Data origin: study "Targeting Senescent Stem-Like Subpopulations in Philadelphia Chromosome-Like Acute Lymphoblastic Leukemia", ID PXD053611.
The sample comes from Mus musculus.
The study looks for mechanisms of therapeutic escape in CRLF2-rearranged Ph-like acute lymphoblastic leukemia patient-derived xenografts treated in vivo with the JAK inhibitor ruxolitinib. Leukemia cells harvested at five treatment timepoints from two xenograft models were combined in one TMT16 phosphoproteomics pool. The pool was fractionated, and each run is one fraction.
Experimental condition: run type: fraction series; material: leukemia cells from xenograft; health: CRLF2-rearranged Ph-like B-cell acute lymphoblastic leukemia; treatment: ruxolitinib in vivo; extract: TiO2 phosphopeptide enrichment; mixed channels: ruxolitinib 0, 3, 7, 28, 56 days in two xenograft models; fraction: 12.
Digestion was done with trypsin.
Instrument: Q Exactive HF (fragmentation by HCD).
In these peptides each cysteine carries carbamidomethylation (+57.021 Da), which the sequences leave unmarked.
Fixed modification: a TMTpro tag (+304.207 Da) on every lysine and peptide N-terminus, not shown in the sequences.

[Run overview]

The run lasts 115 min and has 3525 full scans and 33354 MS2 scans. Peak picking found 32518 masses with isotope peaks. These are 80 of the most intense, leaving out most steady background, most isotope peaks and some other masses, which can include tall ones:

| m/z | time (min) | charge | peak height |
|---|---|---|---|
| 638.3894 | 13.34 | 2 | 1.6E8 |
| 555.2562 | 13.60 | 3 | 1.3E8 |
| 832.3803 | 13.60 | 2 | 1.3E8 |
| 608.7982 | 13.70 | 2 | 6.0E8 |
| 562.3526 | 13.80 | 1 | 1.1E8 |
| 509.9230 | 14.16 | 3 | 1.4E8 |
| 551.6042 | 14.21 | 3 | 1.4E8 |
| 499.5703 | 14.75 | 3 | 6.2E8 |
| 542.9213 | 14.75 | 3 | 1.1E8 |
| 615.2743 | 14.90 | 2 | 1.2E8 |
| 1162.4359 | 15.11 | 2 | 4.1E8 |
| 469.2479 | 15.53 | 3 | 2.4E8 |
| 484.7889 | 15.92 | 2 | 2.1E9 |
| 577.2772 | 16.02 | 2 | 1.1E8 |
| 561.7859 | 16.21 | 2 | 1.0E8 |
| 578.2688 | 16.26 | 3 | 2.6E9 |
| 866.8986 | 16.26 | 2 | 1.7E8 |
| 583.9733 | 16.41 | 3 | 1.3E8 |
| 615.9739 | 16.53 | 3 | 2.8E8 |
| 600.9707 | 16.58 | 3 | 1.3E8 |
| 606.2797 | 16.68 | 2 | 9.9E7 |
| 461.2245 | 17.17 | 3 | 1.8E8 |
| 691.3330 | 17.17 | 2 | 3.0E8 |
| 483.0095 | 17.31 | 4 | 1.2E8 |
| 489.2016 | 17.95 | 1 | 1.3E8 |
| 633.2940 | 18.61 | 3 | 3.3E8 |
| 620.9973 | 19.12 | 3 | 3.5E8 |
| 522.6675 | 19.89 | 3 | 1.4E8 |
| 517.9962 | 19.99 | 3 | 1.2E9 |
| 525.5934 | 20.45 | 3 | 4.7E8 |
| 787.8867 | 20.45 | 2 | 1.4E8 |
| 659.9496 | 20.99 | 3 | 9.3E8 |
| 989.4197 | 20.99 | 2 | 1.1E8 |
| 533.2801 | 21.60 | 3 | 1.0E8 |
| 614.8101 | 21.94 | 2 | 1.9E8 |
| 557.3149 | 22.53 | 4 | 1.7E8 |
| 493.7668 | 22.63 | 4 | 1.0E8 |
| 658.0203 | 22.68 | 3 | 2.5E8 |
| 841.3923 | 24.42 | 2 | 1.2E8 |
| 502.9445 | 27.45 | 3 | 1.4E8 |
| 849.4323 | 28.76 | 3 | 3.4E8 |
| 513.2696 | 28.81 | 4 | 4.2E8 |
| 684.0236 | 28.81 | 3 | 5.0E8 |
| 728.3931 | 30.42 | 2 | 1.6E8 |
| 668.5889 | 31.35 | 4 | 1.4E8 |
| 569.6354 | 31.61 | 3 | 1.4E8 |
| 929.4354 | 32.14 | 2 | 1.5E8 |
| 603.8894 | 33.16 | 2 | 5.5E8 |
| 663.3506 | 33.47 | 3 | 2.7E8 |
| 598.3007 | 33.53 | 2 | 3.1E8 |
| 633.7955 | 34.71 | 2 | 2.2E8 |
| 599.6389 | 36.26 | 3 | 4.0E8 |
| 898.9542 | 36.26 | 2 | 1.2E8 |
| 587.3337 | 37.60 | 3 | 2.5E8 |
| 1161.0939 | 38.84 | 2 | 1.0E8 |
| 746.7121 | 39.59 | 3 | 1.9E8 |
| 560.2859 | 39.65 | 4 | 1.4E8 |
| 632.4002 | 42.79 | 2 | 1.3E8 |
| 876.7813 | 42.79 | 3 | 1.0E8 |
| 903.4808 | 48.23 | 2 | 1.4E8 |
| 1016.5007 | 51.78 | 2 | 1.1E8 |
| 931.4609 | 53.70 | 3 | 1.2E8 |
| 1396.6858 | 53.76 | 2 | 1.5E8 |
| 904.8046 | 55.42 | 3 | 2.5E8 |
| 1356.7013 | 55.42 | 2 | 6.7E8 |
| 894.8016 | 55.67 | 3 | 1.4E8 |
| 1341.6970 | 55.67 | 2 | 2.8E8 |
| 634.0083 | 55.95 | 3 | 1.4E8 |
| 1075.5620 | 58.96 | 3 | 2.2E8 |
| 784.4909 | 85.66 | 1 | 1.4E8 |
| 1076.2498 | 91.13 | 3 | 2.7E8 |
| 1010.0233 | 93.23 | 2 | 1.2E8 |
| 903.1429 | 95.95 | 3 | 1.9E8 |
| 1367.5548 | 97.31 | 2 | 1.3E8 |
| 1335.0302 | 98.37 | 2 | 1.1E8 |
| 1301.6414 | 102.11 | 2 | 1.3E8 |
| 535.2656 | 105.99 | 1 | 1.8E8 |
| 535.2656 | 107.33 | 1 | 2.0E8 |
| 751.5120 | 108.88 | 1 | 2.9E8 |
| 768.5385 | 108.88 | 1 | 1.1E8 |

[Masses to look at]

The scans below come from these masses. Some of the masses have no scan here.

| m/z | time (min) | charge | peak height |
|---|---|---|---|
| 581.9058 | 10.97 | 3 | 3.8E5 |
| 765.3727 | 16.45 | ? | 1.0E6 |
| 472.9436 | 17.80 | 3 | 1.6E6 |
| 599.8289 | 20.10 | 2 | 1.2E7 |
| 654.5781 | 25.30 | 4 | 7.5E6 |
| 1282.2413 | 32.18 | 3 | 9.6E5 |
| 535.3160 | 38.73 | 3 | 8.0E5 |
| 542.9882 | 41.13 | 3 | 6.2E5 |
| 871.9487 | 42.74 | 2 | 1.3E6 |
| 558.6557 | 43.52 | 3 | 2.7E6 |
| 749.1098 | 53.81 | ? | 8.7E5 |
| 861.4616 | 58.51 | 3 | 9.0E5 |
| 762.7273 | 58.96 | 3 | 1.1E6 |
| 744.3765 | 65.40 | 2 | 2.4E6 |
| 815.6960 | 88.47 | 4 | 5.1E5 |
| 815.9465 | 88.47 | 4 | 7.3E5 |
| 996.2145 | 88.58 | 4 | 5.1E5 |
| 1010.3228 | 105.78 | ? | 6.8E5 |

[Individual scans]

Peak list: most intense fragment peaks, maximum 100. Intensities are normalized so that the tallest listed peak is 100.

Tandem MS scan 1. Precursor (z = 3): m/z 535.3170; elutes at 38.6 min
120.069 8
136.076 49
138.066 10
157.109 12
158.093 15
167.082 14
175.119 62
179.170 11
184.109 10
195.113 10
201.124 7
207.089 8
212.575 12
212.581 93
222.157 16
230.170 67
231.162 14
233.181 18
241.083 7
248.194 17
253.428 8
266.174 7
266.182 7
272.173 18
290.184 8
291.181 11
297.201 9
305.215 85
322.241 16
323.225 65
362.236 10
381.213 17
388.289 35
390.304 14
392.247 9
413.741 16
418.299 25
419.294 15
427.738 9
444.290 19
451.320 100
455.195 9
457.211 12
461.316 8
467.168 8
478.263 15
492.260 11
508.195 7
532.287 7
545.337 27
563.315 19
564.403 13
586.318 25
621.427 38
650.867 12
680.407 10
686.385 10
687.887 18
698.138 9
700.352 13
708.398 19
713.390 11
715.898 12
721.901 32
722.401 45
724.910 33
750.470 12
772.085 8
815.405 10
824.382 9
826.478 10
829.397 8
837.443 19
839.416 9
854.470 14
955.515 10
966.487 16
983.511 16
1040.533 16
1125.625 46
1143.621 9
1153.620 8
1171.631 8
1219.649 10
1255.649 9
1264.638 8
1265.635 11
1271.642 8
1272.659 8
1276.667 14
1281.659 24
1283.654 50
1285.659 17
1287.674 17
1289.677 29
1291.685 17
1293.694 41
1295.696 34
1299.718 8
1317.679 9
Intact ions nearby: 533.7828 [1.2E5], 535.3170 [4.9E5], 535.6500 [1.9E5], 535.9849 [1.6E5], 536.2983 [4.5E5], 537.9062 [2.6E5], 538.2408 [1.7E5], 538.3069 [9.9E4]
Peaks accounted for: [(451.320, "y1"), (564.403, "y2"), (621.427, "y3"), (750.470, "y4"), (1143.621, "y7"), (461.316, "b1"), (231.162, "b1 2+"), (854.470, "b4"), (427.738, "b4 2+"), (983.511, "b5"), (492.260, "b5 2+"), (1040.533, "b6"), (1153.620, "b7"), (563.315, "y7-H2O 2+"), (545.337, "b2-NH3"), (708.398, "b3-NH3"), (837.443, "b4-NH3"), (966.487, "b5-NH3"), (826.478, "a4"), (955.515, "a5"), (1125.625, "a7"), (136.076, "imm(Y)"), (305.215, "whole tag")]
Proposed sequence: RTYEEGLK
Assignment confidence: 98%

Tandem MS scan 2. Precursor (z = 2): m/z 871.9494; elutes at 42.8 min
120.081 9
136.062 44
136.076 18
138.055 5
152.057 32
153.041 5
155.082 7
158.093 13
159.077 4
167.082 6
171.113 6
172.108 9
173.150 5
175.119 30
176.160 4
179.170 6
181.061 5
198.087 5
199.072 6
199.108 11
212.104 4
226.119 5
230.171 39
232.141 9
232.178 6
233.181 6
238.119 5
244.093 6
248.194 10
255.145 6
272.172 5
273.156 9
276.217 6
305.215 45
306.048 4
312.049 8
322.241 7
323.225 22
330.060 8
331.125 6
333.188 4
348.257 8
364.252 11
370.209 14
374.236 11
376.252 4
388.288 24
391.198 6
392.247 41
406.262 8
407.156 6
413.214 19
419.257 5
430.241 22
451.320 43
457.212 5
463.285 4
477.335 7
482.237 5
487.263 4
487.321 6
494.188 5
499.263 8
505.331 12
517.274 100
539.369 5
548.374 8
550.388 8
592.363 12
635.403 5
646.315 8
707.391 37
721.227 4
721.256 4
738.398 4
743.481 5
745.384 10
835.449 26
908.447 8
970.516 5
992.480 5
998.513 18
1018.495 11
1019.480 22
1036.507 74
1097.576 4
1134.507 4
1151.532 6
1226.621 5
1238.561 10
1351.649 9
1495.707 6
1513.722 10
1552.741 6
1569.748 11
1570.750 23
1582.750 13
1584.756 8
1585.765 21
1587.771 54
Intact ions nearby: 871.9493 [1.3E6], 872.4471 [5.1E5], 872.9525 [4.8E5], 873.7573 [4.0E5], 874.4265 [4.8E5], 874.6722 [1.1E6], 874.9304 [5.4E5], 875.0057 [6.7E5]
Peaks accounted for: [(175.119, "y1"), (232.141, "y2"), (333.188, "y3"), (430.241, "y4"), (517.274, "y5"), (646.315, "y6"), (745.384, "y7"), (908.447, "y8"), (1036.507, "y9"), (1151.532, "y10"), (1238.561, "y11"), (1351.649, "y12"), (392.247, "b1"), (505.331, "b2"), (592.363, "b3"), (707.391, "b4"), (835.449, "b5"), (998.513, "b6"), (1097.576, "b7"), (1226.621, "b8"), (158.093, "y1-NH3"), (413.214, "y4-NH3"), (499.263, "y5-H2O"), (1018.495, "y9-H2O"), (1019.480, "y9-NH3"), (1134.507, "y10-NH3"), (487.321, "b2-H2O"), (364.252, "a1"), (477.335, "a2"), (970.516, "a6"), (159.077, "internal TG"), (171.113, "internal PT-CO"), (199.108, "internal PT"), (244.093, "internal DQ"), (331.125, "internal SDQ"), (391.198, "internal QYV"), (407.156, "internal DQY"), (494.188, "internal SDQY"), (136.076, "imm(Y)"), (305.215, "whole tag")]
Proposed sequence: SISDQYVESPTGR
Assignment confidence: 99%

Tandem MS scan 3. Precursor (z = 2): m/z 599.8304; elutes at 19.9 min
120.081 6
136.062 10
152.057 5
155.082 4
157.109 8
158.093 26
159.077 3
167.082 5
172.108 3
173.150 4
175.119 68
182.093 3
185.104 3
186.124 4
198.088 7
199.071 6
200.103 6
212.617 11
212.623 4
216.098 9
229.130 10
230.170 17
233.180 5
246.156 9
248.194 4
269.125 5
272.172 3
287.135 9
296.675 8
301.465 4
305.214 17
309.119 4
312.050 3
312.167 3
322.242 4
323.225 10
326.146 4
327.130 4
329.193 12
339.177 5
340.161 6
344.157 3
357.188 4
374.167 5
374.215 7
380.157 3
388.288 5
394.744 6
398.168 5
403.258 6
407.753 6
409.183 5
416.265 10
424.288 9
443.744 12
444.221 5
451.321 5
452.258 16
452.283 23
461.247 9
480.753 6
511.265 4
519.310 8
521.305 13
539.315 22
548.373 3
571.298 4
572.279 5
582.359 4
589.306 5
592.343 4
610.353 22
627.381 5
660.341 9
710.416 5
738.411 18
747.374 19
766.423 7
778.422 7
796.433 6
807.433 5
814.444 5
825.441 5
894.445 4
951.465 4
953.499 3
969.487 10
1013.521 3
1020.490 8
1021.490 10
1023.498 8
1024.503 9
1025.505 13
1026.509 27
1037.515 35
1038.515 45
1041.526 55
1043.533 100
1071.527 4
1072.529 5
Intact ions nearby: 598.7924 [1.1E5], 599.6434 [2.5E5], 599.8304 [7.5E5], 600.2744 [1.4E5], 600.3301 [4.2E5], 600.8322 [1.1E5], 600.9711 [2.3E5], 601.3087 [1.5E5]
Peaks accounted for: [(175.119, "y1"), (246.156, "y2"), (374.215, "y3"), (461.247, "y4"), (589.306, "y5"), (660.341, "y6"), (747.374, "y7"), (452.283, "b1"), (539.315, "b2"), (610.353, "b3"), (738.411, "b4"), (825.441, "b5"), (953.499, "b6"), (157.109, "y1-H2O"), (158.093, "y1-NH3"), (229.130, "y2-NH3"), (357.188, "y3-NH3"), (444.221, "y4-NH3"), (571.298, "y5-H2O"), (572.279, "y5-NH3"), (521.305, "b2-H2O"), (592.343, "b3-H2O"), (807.433, "b5-H2O"), (424.288, "a1"), (582.359, "a3"), (710.416, "a4"), (269.125, "internal SAQ-H2O"), (287.135, "internal SAQ"), (326.146, "internal QSQ-H2O"), (344.157, "internal QSQ"), (374.167, "internal SAQS"), (120.081, "imm(F)"), (305.214, "whole tag")]
Proposed sequence: FSAQSQAR
Assignment confidence: 99%

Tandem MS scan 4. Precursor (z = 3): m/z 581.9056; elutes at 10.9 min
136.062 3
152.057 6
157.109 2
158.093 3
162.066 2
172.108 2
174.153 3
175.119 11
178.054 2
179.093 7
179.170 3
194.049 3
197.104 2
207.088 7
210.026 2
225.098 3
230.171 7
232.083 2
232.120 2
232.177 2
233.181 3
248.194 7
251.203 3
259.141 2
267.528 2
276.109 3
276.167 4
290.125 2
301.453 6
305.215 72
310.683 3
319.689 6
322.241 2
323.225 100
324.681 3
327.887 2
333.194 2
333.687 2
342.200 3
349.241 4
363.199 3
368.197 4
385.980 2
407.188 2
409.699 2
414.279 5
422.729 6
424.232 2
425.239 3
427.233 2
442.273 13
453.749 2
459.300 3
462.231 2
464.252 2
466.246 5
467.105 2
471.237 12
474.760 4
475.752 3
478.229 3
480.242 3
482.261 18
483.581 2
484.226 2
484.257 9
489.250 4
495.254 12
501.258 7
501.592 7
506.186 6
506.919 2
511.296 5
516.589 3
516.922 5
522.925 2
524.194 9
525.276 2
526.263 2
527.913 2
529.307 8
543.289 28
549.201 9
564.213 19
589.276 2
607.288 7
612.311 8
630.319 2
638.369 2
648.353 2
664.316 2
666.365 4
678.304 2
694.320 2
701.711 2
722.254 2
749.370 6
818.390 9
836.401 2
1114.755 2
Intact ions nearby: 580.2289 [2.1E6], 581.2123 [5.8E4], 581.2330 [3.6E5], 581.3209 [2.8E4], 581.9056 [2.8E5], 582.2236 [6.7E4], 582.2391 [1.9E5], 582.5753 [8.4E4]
Peaks accounted for: [(175.119, "y1"), (276.167, "y2"), (363.199, "y3"), (607.288, "y5"), (442.273, "b1"), (529.307, "b2"), (666.365, "b3"), (333.687, "b3 2+"), (157.109, "y1-H2O"), (158.093, "y1-NH3"), (259.141, "y2-NH3"), (543.289, "y5-CH4SO"), (589.276, "y5-H2O"), (407.188, "y7-H3PO4 2+"), (511.296, "b2-H2O"), (648.353, "b3-H2O"), (324.681, "b3-H2O 2+"), (368.197, "b4-H3PO4 2+"), (414.279, "a1"), (638.369, "a3"), (305.215, "whole tag")]
Proposed sequence: HSHS(+79.97)HS(+79.97)PM(+15.99)STR
Assignment confidence: 90%

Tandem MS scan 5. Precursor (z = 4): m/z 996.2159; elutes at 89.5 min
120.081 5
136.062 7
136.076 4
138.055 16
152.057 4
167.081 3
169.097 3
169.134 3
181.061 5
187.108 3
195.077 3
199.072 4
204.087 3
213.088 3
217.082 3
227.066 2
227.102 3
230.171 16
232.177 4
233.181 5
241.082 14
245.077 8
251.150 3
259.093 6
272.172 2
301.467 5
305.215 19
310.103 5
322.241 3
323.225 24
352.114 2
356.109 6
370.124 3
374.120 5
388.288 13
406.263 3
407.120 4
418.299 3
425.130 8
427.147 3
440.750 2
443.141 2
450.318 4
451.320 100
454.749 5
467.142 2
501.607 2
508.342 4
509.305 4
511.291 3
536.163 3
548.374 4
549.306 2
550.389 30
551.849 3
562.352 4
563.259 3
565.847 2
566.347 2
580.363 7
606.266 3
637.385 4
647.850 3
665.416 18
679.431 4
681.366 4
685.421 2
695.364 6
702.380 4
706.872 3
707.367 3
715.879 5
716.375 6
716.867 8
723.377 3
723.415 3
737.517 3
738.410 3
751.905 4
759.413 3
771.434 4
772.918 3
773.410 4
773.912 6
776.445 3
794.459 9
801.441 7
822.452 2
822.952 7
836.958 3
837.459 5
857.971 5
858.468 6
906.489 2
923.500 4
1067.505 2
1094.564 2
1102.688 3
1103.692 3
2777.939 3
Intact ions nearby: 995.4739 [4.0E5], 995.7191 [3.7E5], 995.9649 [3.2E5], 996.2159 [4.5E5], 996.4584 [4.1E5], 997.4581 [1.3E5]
Peaks accounted for: no assignments
Proposed sequence: none found

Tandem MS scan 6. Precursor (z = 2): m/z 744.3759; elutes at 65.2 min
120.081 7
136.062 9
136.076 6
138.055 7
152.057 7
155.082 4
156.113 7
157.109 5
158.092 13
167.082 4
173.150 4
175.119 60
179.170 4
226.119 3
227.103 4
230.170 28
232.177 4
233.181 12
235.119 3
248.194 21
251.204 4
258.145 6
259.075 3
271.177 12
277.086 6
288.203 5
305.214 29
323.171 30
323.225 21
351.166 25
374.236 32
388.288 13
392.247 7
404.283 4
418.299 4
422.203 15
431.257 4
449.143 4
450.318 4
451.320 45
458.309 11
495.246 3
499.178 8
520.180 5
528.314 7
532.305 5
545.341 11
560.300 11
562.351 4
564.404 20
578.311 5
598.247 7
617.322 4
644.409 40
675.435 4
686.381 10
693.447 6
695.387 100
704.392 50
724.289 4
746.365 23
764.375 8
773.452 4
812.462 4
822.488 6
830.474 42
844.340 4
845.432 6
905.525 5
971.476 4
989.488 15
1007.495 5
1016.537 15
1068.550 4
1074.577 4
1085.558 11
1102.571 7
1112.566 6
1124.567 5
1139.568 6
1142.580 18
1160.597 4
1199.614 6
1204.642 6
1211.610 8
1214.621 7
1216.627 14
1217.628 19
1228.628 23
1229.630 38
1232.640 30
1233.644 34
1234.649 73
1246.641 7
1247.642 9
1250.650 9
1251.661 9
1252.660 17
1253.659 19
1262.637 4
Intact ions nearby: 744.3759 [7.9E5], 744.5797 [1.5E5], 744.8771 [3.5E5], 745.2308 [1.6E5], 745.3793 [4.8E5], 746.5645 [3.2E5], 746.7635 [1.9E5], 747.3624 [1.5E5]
Peaks accounted for: [(175.119, "y1"), (288.203, "y2"), (458.309, "y4"), (545.341, "y5"), (644.409, "y6"), (773.452, "y7"), (830.474, "y8"), (1016.537, "y10"), (844.340, "b5"), (157.109, "y1-H2O"), (158.092, "y1-NH3"), (271.177, "y2-NH3"), (528.314, "y5-NH3"), (812.462, "y8-H2O"), (431.257, "b2-H3PO4"), (560.300, "b3-H3PO4"), (617.322, "b4-H3PO4"), (746.365, "b5-H3PO4"), (845.432, "b6-H3PO4"), (989.488, "b8-H3PO4"), (1102.571, "b9-H3PO4"), (695.387, "p-H3PO4 2+"), (258.145, "internal SGL"), (305.214, "whole tag")]
Proposed sequence: S(+79.97)GEGEVSGLLR
Assignment confidence: 99%

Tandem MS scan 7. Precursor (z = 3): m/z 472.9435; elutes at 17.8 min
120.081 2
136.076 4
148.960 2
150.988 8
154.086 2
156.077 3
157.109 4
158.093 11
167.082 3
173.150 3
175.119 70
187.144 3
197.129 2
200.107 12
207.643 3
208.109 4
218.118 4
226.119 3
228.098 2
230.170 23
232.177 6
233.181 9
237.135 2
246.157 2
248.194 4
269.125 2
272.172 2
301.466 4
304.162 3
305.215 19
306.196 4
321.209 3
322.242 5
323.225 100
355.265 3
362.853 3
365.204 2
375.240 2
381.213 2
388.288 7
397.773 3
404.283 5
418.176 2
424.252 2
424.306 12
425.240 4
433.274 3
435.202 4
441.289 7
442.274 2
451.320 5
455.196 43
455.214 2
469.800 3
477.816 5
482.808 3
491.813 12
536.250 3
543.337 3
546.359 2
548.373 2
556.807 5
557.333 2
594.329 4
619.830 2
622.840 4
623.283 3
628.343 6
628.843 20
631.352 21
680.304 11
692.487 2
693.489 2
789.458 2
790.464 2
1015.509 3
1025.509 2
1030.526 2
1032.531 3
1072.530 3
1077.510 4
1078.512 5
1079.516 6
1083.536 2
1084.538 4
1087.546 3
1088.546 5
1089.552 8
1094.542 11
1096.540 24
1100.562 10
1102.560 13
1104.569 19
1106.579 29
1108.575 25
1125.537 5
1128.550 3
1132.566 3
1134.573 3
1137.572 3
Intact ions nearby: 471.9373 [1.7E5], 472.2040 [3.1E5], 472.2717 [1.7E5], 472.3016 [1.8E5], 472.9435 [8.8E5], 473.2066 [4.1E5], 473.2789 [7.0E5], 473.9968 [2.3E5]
Peaks accounted for: [(175.119, "y1"), (304.162, "y2"), (435.202, "y3"), (536.250, "y4"), (623.283, "y5"), (680.304, "y6"), (397.773, "b2 2+"), (441.289, "b3 2+"), (491.813, "b4 2+"), (557.333, "b5 2+"), (157.109, "y1-H2O"), (158.093, "y1-NH3"), (418.176, "y3-NH3"), (482.808, "b4-H2O 2+"), (305.215, "whole tag")]
Proposed sequence: KGSTMER
Assignment confidence: 99%

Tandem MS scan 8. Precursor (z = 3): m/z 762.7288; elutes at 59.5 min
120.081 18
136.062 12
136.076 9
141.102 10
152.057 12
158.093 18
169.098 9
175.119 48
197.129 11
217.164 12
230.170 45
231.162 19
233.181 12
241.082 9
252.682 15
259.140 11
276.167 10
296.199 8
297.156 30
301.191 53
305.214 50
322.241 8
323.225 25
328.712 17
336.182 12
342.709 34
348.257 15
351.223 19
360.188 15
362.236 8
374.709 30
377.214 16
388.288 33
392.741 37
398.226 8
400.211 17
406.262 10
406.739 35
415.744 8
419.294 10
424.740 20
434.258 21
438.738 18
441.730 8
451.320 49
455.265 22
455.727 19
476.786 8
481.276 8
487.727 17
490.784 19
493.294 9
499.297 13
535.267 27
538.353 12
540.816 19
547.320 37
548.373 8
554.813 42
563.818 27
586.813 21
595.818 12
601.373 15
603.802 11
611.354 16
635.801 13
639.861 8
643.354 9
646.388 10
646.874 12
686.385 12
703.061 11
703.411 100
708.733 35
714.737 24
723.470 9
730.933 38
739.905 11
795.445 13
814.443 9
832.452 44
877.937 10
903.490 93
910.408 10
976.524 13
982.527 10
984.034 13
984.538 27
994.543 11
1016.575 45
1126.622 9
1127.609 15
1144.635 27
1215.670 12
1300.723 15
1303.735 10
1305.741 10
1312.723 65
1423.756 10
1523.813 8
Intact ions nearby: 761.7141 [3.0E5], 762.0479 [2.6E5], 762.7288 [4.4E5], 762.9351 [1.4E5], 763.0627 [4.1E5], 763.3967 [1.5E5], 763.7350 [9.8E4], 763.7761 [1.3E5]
Peaks accounted for: [(175.119, "y1"), (276.167, "y2"), (377.214, "y3"), (547.320, "y5"), (646.388, "y6"), (703.411, "y7"), (832.452, "y8"), (903.490, "y9"), (1016.575, "y10"), (1144.635, "y11"), (1215.670, "y12"), (1312.723, "y13"), (231.162, "b1 2+"), (487.727, "b5 2+"), (635.801, "b8 2+"), (158.093, "y1-NH3"), (259.140, "y2-NH3"), (360.188, "y3-NH3"), (686.385, "y7-NH3"), (814.443, "y8-H2O"), (1126.622, "y11-H2O"), (1127.609, "y11-NH3"), (563.818, "y11-H2O 2+"), (1423.756, "y14-NH3"), (1523.813, "y15-CH4SO"), (601.373, "b3-H3PO4"), (301.191, "b3-H3PO4 2+"), (374.709, "b4-H3PO4 2+"), (438.738, "b5-H3PO4 2+"), (586.813, "b8-H3PO4 2+"), (643.354, "b9-H3PO4 2+"), (141.102, "internal PA-CO"), (169.098, "internal PA"), (297.156, "internal QPA"), (481.276, "internal PAQIA"), (305.214, "whole tag")]
Proposed sequence: RAS(+79.97)M(+15.99)QPAQIAEGVGITTR
Assignment confidence: 99%

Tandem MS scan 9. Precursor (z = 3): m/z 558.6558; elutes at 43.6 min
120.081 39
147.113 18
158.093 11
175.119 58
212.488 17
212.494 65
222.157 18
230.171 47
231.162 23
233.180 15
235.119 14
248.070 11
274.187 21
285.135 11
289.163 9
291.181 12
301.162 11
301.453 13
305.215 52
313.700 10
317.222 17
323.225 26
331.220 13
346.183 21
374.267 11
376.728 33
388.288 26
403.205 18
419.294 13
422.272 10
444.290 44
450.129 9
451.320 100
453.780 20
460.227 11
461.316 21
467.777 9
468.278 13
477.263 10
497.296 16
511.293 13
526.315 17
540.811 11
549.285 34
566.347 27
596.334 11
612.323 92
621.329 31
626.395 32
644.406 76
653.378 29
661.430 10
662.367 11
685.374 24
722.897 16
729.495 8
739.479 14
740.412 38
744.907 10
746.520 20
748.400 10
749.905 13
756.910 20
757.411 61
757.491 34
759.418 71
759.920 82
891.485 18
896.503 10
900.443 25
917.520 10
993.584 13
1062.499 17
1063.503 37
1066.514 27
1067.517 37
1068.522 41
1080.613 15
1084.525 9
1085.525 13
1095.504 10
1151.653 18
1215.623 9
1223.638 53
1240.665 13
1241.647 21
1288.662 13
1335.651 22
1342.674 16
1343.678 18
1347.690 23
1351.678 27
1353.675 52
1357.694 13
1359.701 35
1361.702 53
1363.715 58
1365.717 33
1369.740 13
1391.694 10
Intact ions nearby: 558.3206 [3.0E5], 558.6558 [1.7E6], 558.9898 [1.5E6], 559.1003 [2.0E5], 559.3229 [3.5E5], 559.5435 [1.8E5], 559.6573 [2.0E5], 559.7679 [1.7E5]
Peaks accounted for: [(451.320, "y1"), (566.347, "y2"), (653.378, "y3"), (740.412, "y4"), (900.443, "y5"), (461.316, "b1"), (231.162, "b1 2+"), (661.430, "b3"), (331.220, "b3 2+"), (467.777, "b5 2+"), (511.293, "b6 2+"), (1223.638, "b8"), (612.323, "b8 2+"), (644.406, "b3-NH3"), (757.491, "b4-NH3"), (917.520, "b5-NH3"), (450.129, "internal CSSD"), (305.215, "whole tag")]
Proposed sequence: RISICSSDK
Assignment confidence: 99%

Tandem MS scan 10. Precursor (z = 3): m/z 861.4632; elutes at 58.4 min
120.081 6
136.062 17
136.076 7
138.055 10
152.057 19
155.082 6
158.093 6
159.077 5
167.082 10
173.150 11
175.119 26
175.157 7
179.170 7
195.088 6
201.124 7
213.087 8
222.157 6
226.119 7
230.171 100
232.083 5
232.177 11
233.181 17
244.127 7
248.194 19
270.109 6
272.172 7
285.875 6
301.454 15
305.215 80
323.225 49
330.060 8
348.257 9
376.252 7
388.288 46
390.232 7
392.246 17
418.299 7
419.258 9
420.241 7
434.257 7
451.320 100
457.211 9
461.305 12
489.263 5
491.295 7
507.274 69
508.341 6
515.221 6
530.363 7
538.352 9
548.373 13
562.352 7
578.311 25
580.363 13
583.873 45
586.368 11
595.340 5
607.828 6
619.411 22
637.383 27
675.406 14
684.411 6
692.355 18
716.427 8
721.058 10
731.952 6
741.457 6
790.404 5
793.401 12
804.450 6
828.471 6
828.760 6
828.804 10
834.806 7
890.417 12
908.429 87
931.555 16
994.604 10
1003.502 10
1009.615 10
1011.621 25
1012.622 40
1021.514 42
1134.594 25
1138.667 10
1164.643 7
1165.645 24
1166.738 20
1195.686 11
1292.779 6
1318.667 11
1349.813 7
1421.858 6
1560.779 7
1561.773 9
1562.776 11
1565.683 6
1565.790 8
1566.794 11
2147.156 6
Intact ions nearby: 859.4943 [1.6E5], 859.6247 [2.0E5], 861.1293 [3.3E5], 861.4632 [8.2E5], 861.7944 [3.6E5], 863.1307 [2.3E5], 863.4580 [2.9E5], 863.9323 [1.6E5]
Peaks accounted for: [(451.320, "y1"), (580.363, "y2"), (637.383, "y3"), (1166.738, "y5"), (583.873, "y5 2+"), (392.246, "b1"), (507.274, "b2"), (578.311, "b3"), (692.355, "b4"), (793.401, "b5"), (908.429, "b6"), (1021.514, "b7"), (1134.594, "b8"), (562.352, "y2-H2O"), (1292.779, "y7-H3PO4"), (1349.813, "y8-H3PO4"), (675.406, "y8-H3PO4 2+"), (731.952, "y9-H3PO4 2+"), (489.263, "b2-H2O"), (890.417, "b6-H2O"), (1003.502, "b7-H2O"), (828.471, "p-H3PO4 3+"), (716.427, "internal PKGE"), (305.215, "whole tag"), (828.804, "p-H3PO4 3+ isotope")]
Proposed sequence: SDANTDLIGGS(+79.97)PKGEK at M+1
Assignment confidence: 99%

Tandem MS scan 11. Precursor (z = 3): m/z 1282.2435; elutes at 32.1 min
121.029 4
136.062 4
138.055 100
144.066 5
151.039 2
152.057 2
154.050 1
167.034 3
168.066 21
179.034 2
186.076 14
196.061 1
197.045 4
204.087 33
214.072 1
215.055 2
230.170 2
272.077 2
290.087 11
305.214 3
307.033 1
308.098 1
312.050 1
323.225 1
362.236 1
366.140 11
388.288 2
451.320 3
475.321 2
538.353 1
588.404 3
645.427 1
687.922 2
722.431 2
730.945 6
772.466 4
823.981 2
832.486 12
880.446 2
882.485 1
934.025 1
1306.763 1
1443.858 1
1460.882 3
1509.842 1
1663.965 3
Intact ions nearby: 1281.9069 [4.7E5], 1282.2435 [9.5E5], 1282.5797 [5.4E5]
Peaks accounted for: [(451.320, "y1"), (362.236, "b1"), (475.321, "b2"), (588.404, "b3"), (645.427, "b4"), (138.055, "HexNAc fragment"), (144.066, "HexNAc fragment"), (168.066, "HexNAc-2H2O"), (186.076, "HexNAc-H2O"), (204.087, "HexNAc"), (366.140, "HexHexNAc"), (730.945, "Y0 2+"), (832.486, "Y1 2+"), (934.025, "Y2 2+"), (1460.882, "Y0"), (1663.965, "Y1"), (305.214, "whole tag")]
Proposed sequence: GLIGHNNK with an N-glycan of about 2384 Da, composition not settled
Assignment confidence: 90%

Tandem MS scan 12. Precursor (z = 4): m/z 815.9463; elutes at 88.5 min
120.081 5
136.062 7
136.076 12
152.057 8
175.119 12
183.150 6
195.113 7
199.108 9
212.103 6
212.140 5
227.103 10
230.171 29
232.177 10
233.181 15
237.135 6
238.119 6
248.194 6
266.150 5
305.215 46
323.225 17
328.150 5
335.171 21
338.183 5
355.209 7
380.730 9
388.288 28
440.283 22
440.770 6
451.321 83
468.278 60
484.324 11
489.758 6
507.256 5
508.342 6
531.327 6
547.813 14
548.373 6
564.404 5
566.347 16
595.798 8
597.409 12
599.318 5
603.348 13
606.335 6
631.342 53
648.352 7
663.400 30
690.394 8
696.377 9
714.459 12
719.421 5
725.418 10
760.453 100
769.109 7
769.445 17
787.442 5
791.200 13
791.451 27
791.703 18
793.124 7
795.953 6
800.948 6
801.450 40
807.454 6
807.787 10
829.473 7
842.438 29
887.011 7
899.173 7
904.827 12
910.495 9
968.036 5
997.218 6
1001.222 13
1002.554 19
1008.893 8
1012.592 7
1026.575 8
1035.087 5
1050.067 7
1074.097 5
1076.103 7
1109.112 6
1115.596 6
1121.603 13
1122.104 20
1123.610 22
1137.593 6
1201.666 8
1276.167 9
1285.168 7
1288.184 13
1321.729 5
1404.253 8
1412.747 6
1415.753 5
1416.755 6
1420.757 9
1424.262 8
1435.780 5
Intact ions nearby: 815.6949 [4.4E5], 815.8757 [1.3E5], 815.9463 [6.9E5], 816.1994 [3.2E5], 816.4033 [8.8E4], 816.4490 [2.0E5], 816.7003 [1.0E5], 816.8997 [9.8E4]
Peaks accounted for: [(451.321, "y1"), (566.347, "y2"), (663.400, "y3"), (760.453, "y4"), (380.730, "y4 2+"), (468.278, "b1"), (631.342, "b2"), (842.438, "b5"), (1137.593, "b8"), (800.948, "b12 2+"), (829.473, "y5-H3PO4"), (547.813, "y8-H3PO4 2+"), (1201.666, "b20-H3PO4 2+"), (440.283, "a1"), (603.348, "a2"), (791.200, "p-H3PO4 4+"), (212.103, "internal PGG"), (266.150, "internal PPA"), (355.209, "internal TPR"), (507.256, "internal PGGPPT"), (136.076, "imm(Y)"), (305.215, "whole tag"), (791.451, "p-H3PO4 4+ isotope"), (791.703, "p-H3PO4 4+ 2nd isotope"), (801.450, "b12 2+ isotope")]
Proposed sequence: YYPGGPPTPRPLLPTRPPAS(+79.97)PPDK at M+1
Assignment confidence: 85%
Alternatives: YYPGGPPTPRPLLPT(+79.97)RPPASPPDK at M+1, probability 5%
The peaks do not settle the modification site.

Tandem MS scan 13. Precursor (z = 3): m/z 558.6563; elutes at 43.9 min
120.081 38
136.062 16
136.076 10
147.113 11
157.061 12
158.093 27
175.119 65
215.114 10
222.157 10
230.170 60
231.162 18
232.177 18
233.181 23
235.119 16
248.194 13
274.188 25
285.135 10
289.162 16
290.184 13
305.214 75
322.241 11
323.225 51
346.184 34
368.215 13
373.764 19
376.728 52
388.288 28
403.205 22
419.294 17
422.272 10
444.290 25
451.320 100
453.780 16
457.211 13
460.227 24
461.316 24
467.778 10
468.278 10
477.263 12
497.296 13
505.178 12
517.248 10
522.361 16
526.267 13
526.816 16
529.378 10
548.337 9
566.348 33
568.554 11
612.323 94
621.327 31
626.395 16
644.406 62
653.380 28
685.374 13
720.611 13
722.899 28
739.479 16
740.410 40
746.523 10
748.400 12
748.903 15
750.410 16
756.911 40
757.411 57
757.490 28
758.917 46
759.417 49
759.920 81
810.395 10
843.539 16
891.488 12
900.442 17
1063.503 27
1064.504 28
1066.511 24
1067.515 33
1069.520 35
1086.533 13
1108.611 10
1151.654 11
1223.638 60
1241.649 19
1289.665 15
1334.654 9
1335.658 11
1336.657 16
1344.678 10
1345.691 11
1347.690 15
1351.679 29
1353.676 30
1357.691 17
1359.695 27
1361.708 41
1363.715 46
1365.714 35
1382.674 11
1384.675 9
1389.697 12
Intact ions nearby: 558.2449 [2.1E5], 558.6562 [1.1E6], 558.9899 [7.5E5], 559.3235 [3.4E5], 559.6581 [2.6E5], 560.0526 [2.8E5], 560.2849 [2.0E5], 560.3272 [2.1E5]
Same precursor as scan 9 and at about the same time. The peaks in common include scan 9's b5 2+, b8, b8 2+, y1, y2, y3, y4 and y5.
Peaks accounted for: [(451.320, "y1"), (566.348, "y2"), (653.380, "y3"), (740.410, "y4"), (900.442, "y5"), (461.316, "b1"), (231.162, "b1 2+"), (467.778, "b5 2+"), (1108.611, "b7"), (1223.638, "b8"), (612.323, "b8 2+"), (548.337, "y2-H2O"), (644.406, "b3-NH3"), (757.490, "b4-NH3"), (305.214, "whole tag"), (468.278, "b5 2+ isotope")]
Proposed sequence: RISICSSDK
Assignment confidence: 99%

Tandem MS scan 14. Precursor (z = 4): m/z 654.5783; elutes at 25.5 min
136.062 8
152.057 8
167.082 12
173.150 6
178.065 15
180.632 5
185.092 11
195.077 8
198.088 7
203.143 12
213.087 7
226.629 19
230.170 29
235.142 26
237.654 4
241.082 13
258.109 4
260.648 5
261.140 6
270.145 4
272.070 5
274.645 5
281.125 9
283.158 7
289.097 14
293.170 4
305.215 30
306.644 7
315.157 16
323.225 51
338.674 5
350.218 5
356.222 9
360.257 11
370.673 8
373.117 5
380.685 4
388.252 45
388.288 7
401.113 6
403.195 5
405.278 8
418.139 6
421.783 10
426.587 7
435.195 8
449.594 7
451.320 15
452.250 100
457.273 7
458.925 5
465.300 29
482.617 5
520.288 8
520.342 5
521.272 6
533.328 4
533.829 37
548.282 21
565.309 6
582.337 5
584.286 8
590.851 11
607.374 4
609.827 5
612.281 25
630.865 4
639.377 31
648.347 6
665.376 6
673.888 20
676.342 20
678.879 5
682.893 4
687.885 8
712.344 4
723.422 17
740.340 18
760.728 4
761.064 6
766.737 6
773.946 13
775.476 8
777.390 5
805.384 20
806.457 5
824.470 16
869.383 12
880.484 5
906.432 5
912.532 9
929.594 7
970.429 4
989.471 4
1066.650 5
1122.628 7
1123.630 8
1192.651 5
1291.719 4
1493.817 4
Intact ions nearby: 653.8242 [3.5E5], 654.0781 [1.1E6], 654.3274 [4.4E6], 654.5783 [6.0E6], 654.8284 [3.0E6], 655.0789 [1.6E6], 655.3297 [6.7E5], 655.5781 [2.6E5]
Peaks accounted for: no assignments
Proposed sequence: unknown

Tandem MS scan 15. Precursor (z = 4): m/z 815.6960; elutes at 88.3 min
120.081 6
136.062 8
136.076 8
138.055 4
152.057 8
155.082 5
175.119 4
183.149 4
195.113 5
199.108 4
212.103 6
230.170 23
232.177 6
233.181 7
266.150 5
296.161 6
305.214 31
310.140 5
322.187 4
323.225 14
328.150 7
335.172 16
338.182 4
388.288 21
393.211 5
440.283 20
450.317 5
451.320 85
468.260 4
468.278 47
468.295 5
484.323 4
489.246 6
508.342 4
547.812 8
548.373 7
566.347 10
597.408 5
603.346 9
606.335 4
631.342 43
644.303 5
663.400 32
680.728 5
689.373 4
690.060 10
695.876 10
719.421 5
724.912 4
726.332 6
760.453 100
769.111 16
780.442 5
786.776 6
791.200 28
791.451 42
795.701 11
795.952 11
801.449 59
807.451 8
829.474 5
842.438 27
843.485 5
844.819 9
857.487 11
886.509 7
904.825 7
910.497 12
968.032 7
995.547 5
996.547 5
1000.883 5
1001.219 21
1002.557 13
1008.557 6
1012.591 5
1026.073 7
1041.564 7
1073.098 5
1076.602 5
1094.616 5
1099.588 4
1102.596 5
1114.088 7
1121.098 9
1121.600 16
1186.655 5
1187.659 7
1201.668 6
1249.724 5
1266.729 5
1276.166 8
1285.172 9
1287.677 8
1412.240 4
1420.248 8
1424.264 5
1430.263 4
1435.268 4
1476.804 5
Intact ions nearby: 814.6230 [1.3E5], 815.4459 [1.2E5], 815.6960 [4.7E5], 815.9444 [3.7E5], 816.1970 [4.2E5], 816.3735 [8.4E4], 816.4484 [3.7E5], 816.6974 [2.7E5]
Peaks accounted for: [(451.320, "y1"), (566.347, "y2"), (663.400, "y3"), (760.453, "y4"), (468.278, "b1"), (631.342, "b2"), (842.438, "b5"), (695.876, "b10 2+"), (857.487, "b13 2+"), (690.060, "b16 3+"), (829.474, "y5-H3PO4"), (1094.616, "y8-H3PO4"), (547.812, "y8-H3PO4 2+"), (724.912, "y11-H3PO4 2+"), (1026.073, "b16-NH3 2+"), (1201.668, "b20-H3PO4 2+"), (440.283, "a1"), (603.346, "a2"), (791.200, "p-H3PO4 4+"), (155.082, "internal PG"), (195.113, "internal PP"), (199.108, "internal PT"), (212.103, "internal PGG"), (266.150, "internal PPA"), (296.161, "internal PPT"), (310.140, "internal PPD"), (393.211, "internal PPTP"), (468.295, "internal LPTR"), (136.076, "imm(Y)"), (305.214, "whole tag"), (791.451, "p-H3PO4 4+ isotope")]
Proposed sequence: YYPGGPPTPRPLLPTRPPAS(+79.97)PPDK
Assignment confidence: 85%

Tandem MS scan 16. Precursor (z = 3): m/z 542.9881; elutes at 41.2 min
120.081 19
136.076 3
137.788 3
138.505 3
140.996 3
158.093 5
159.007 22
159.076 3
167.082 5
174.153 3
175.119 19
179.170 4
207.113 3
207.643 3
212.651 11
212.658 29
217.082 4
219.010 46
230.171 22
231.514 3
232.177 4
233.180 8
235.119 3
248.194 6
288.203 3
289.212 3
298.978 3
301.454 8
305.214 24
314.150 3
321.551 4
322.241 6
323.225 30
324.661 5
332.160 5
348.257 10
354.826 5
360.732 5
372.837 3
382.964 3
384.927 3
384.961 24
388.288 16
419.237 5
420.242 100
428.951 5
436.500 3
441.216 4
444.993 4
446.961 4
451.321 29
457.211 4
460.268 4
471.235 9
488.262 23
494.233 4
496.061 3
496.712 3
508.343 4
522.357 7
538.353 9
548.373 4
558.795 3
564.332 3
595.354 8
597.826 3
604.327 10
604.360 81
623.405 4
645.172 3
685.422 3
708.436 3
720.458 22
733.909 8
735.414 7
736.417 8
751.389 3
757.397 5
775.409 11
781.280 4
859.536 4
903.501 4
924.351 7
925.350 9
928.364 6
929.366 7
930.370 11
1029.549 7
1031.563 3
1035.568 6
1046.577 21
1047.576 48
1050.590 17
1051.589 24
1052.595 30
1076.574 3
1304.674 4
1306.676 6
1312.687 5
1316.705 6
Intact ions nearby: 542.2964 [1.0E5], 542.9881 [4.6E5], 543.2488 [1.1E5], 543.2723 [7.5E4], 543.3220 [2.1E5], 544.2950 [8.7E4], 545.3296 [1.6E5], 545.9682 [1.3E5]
Peaks accounted for: [(451.321, "y1"), (522.357, "y2"), (623.405, "y3"), (720.458, "y4"), (360.732, "y4 2+"), (604.360, "y8 2+"), (420.242, "b1"), (604.327, "b3"), (751.389, "b4"), (859.536, "y5-NH3"), (595.354, "y8-H2O 2+"), (314.150, "internal PSF-H2O"), (332.160, "internal PSF"), (488.262, "internal PSFR"), (120.081, "imm(F)"), (305.214, "whole tag")]
Proposed sequence: DPSFRPTAK
Assignment confidence: 99%

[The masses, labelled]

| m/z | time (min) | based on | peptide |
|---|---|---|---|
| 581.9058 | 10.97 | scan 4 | HSHS(+79.97)HS(+79.97)PM(+15.99)STR |
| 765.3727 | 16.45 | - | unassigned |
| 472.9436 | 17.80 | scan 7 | KGSTMER |
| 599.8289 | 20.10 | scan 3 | FSAQSQAR |
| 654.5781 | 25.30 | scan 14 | unassigned |
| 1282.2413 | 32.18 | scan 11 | GLIGHNNK, glycosylated (about 2384 Da of glycan, composition uncertain) |
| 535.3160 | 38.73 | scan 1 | RTYEEGLK |
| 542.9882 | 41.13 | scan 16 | DPSFRPTAK |
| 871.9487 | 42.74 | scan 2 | SISDQYVESPTGR |
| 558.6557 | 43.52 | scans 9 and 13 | RISICSSDK |
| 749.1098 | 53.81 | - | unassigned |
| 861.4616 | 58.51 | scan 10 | SDANTDLIGGS(+79.97)PKGEK at M+1 |
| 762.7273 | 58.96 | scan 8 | RAS(+79.97)M(+15.99)QPAQIAEGVGITTR |
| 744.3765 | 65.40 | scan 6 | S(+79.97)GEGEVSGLLR |
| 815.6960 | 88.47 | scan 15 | YYPGGPPTPRPLLPTRPPAS(+79.97)PPDK |
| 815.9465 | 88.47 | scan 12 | YYPGGPPTPRPLLPTRPPAS(+79.97)PPDK at M+1 (site uncertain) |
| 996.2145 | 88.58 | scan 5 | unassigned |
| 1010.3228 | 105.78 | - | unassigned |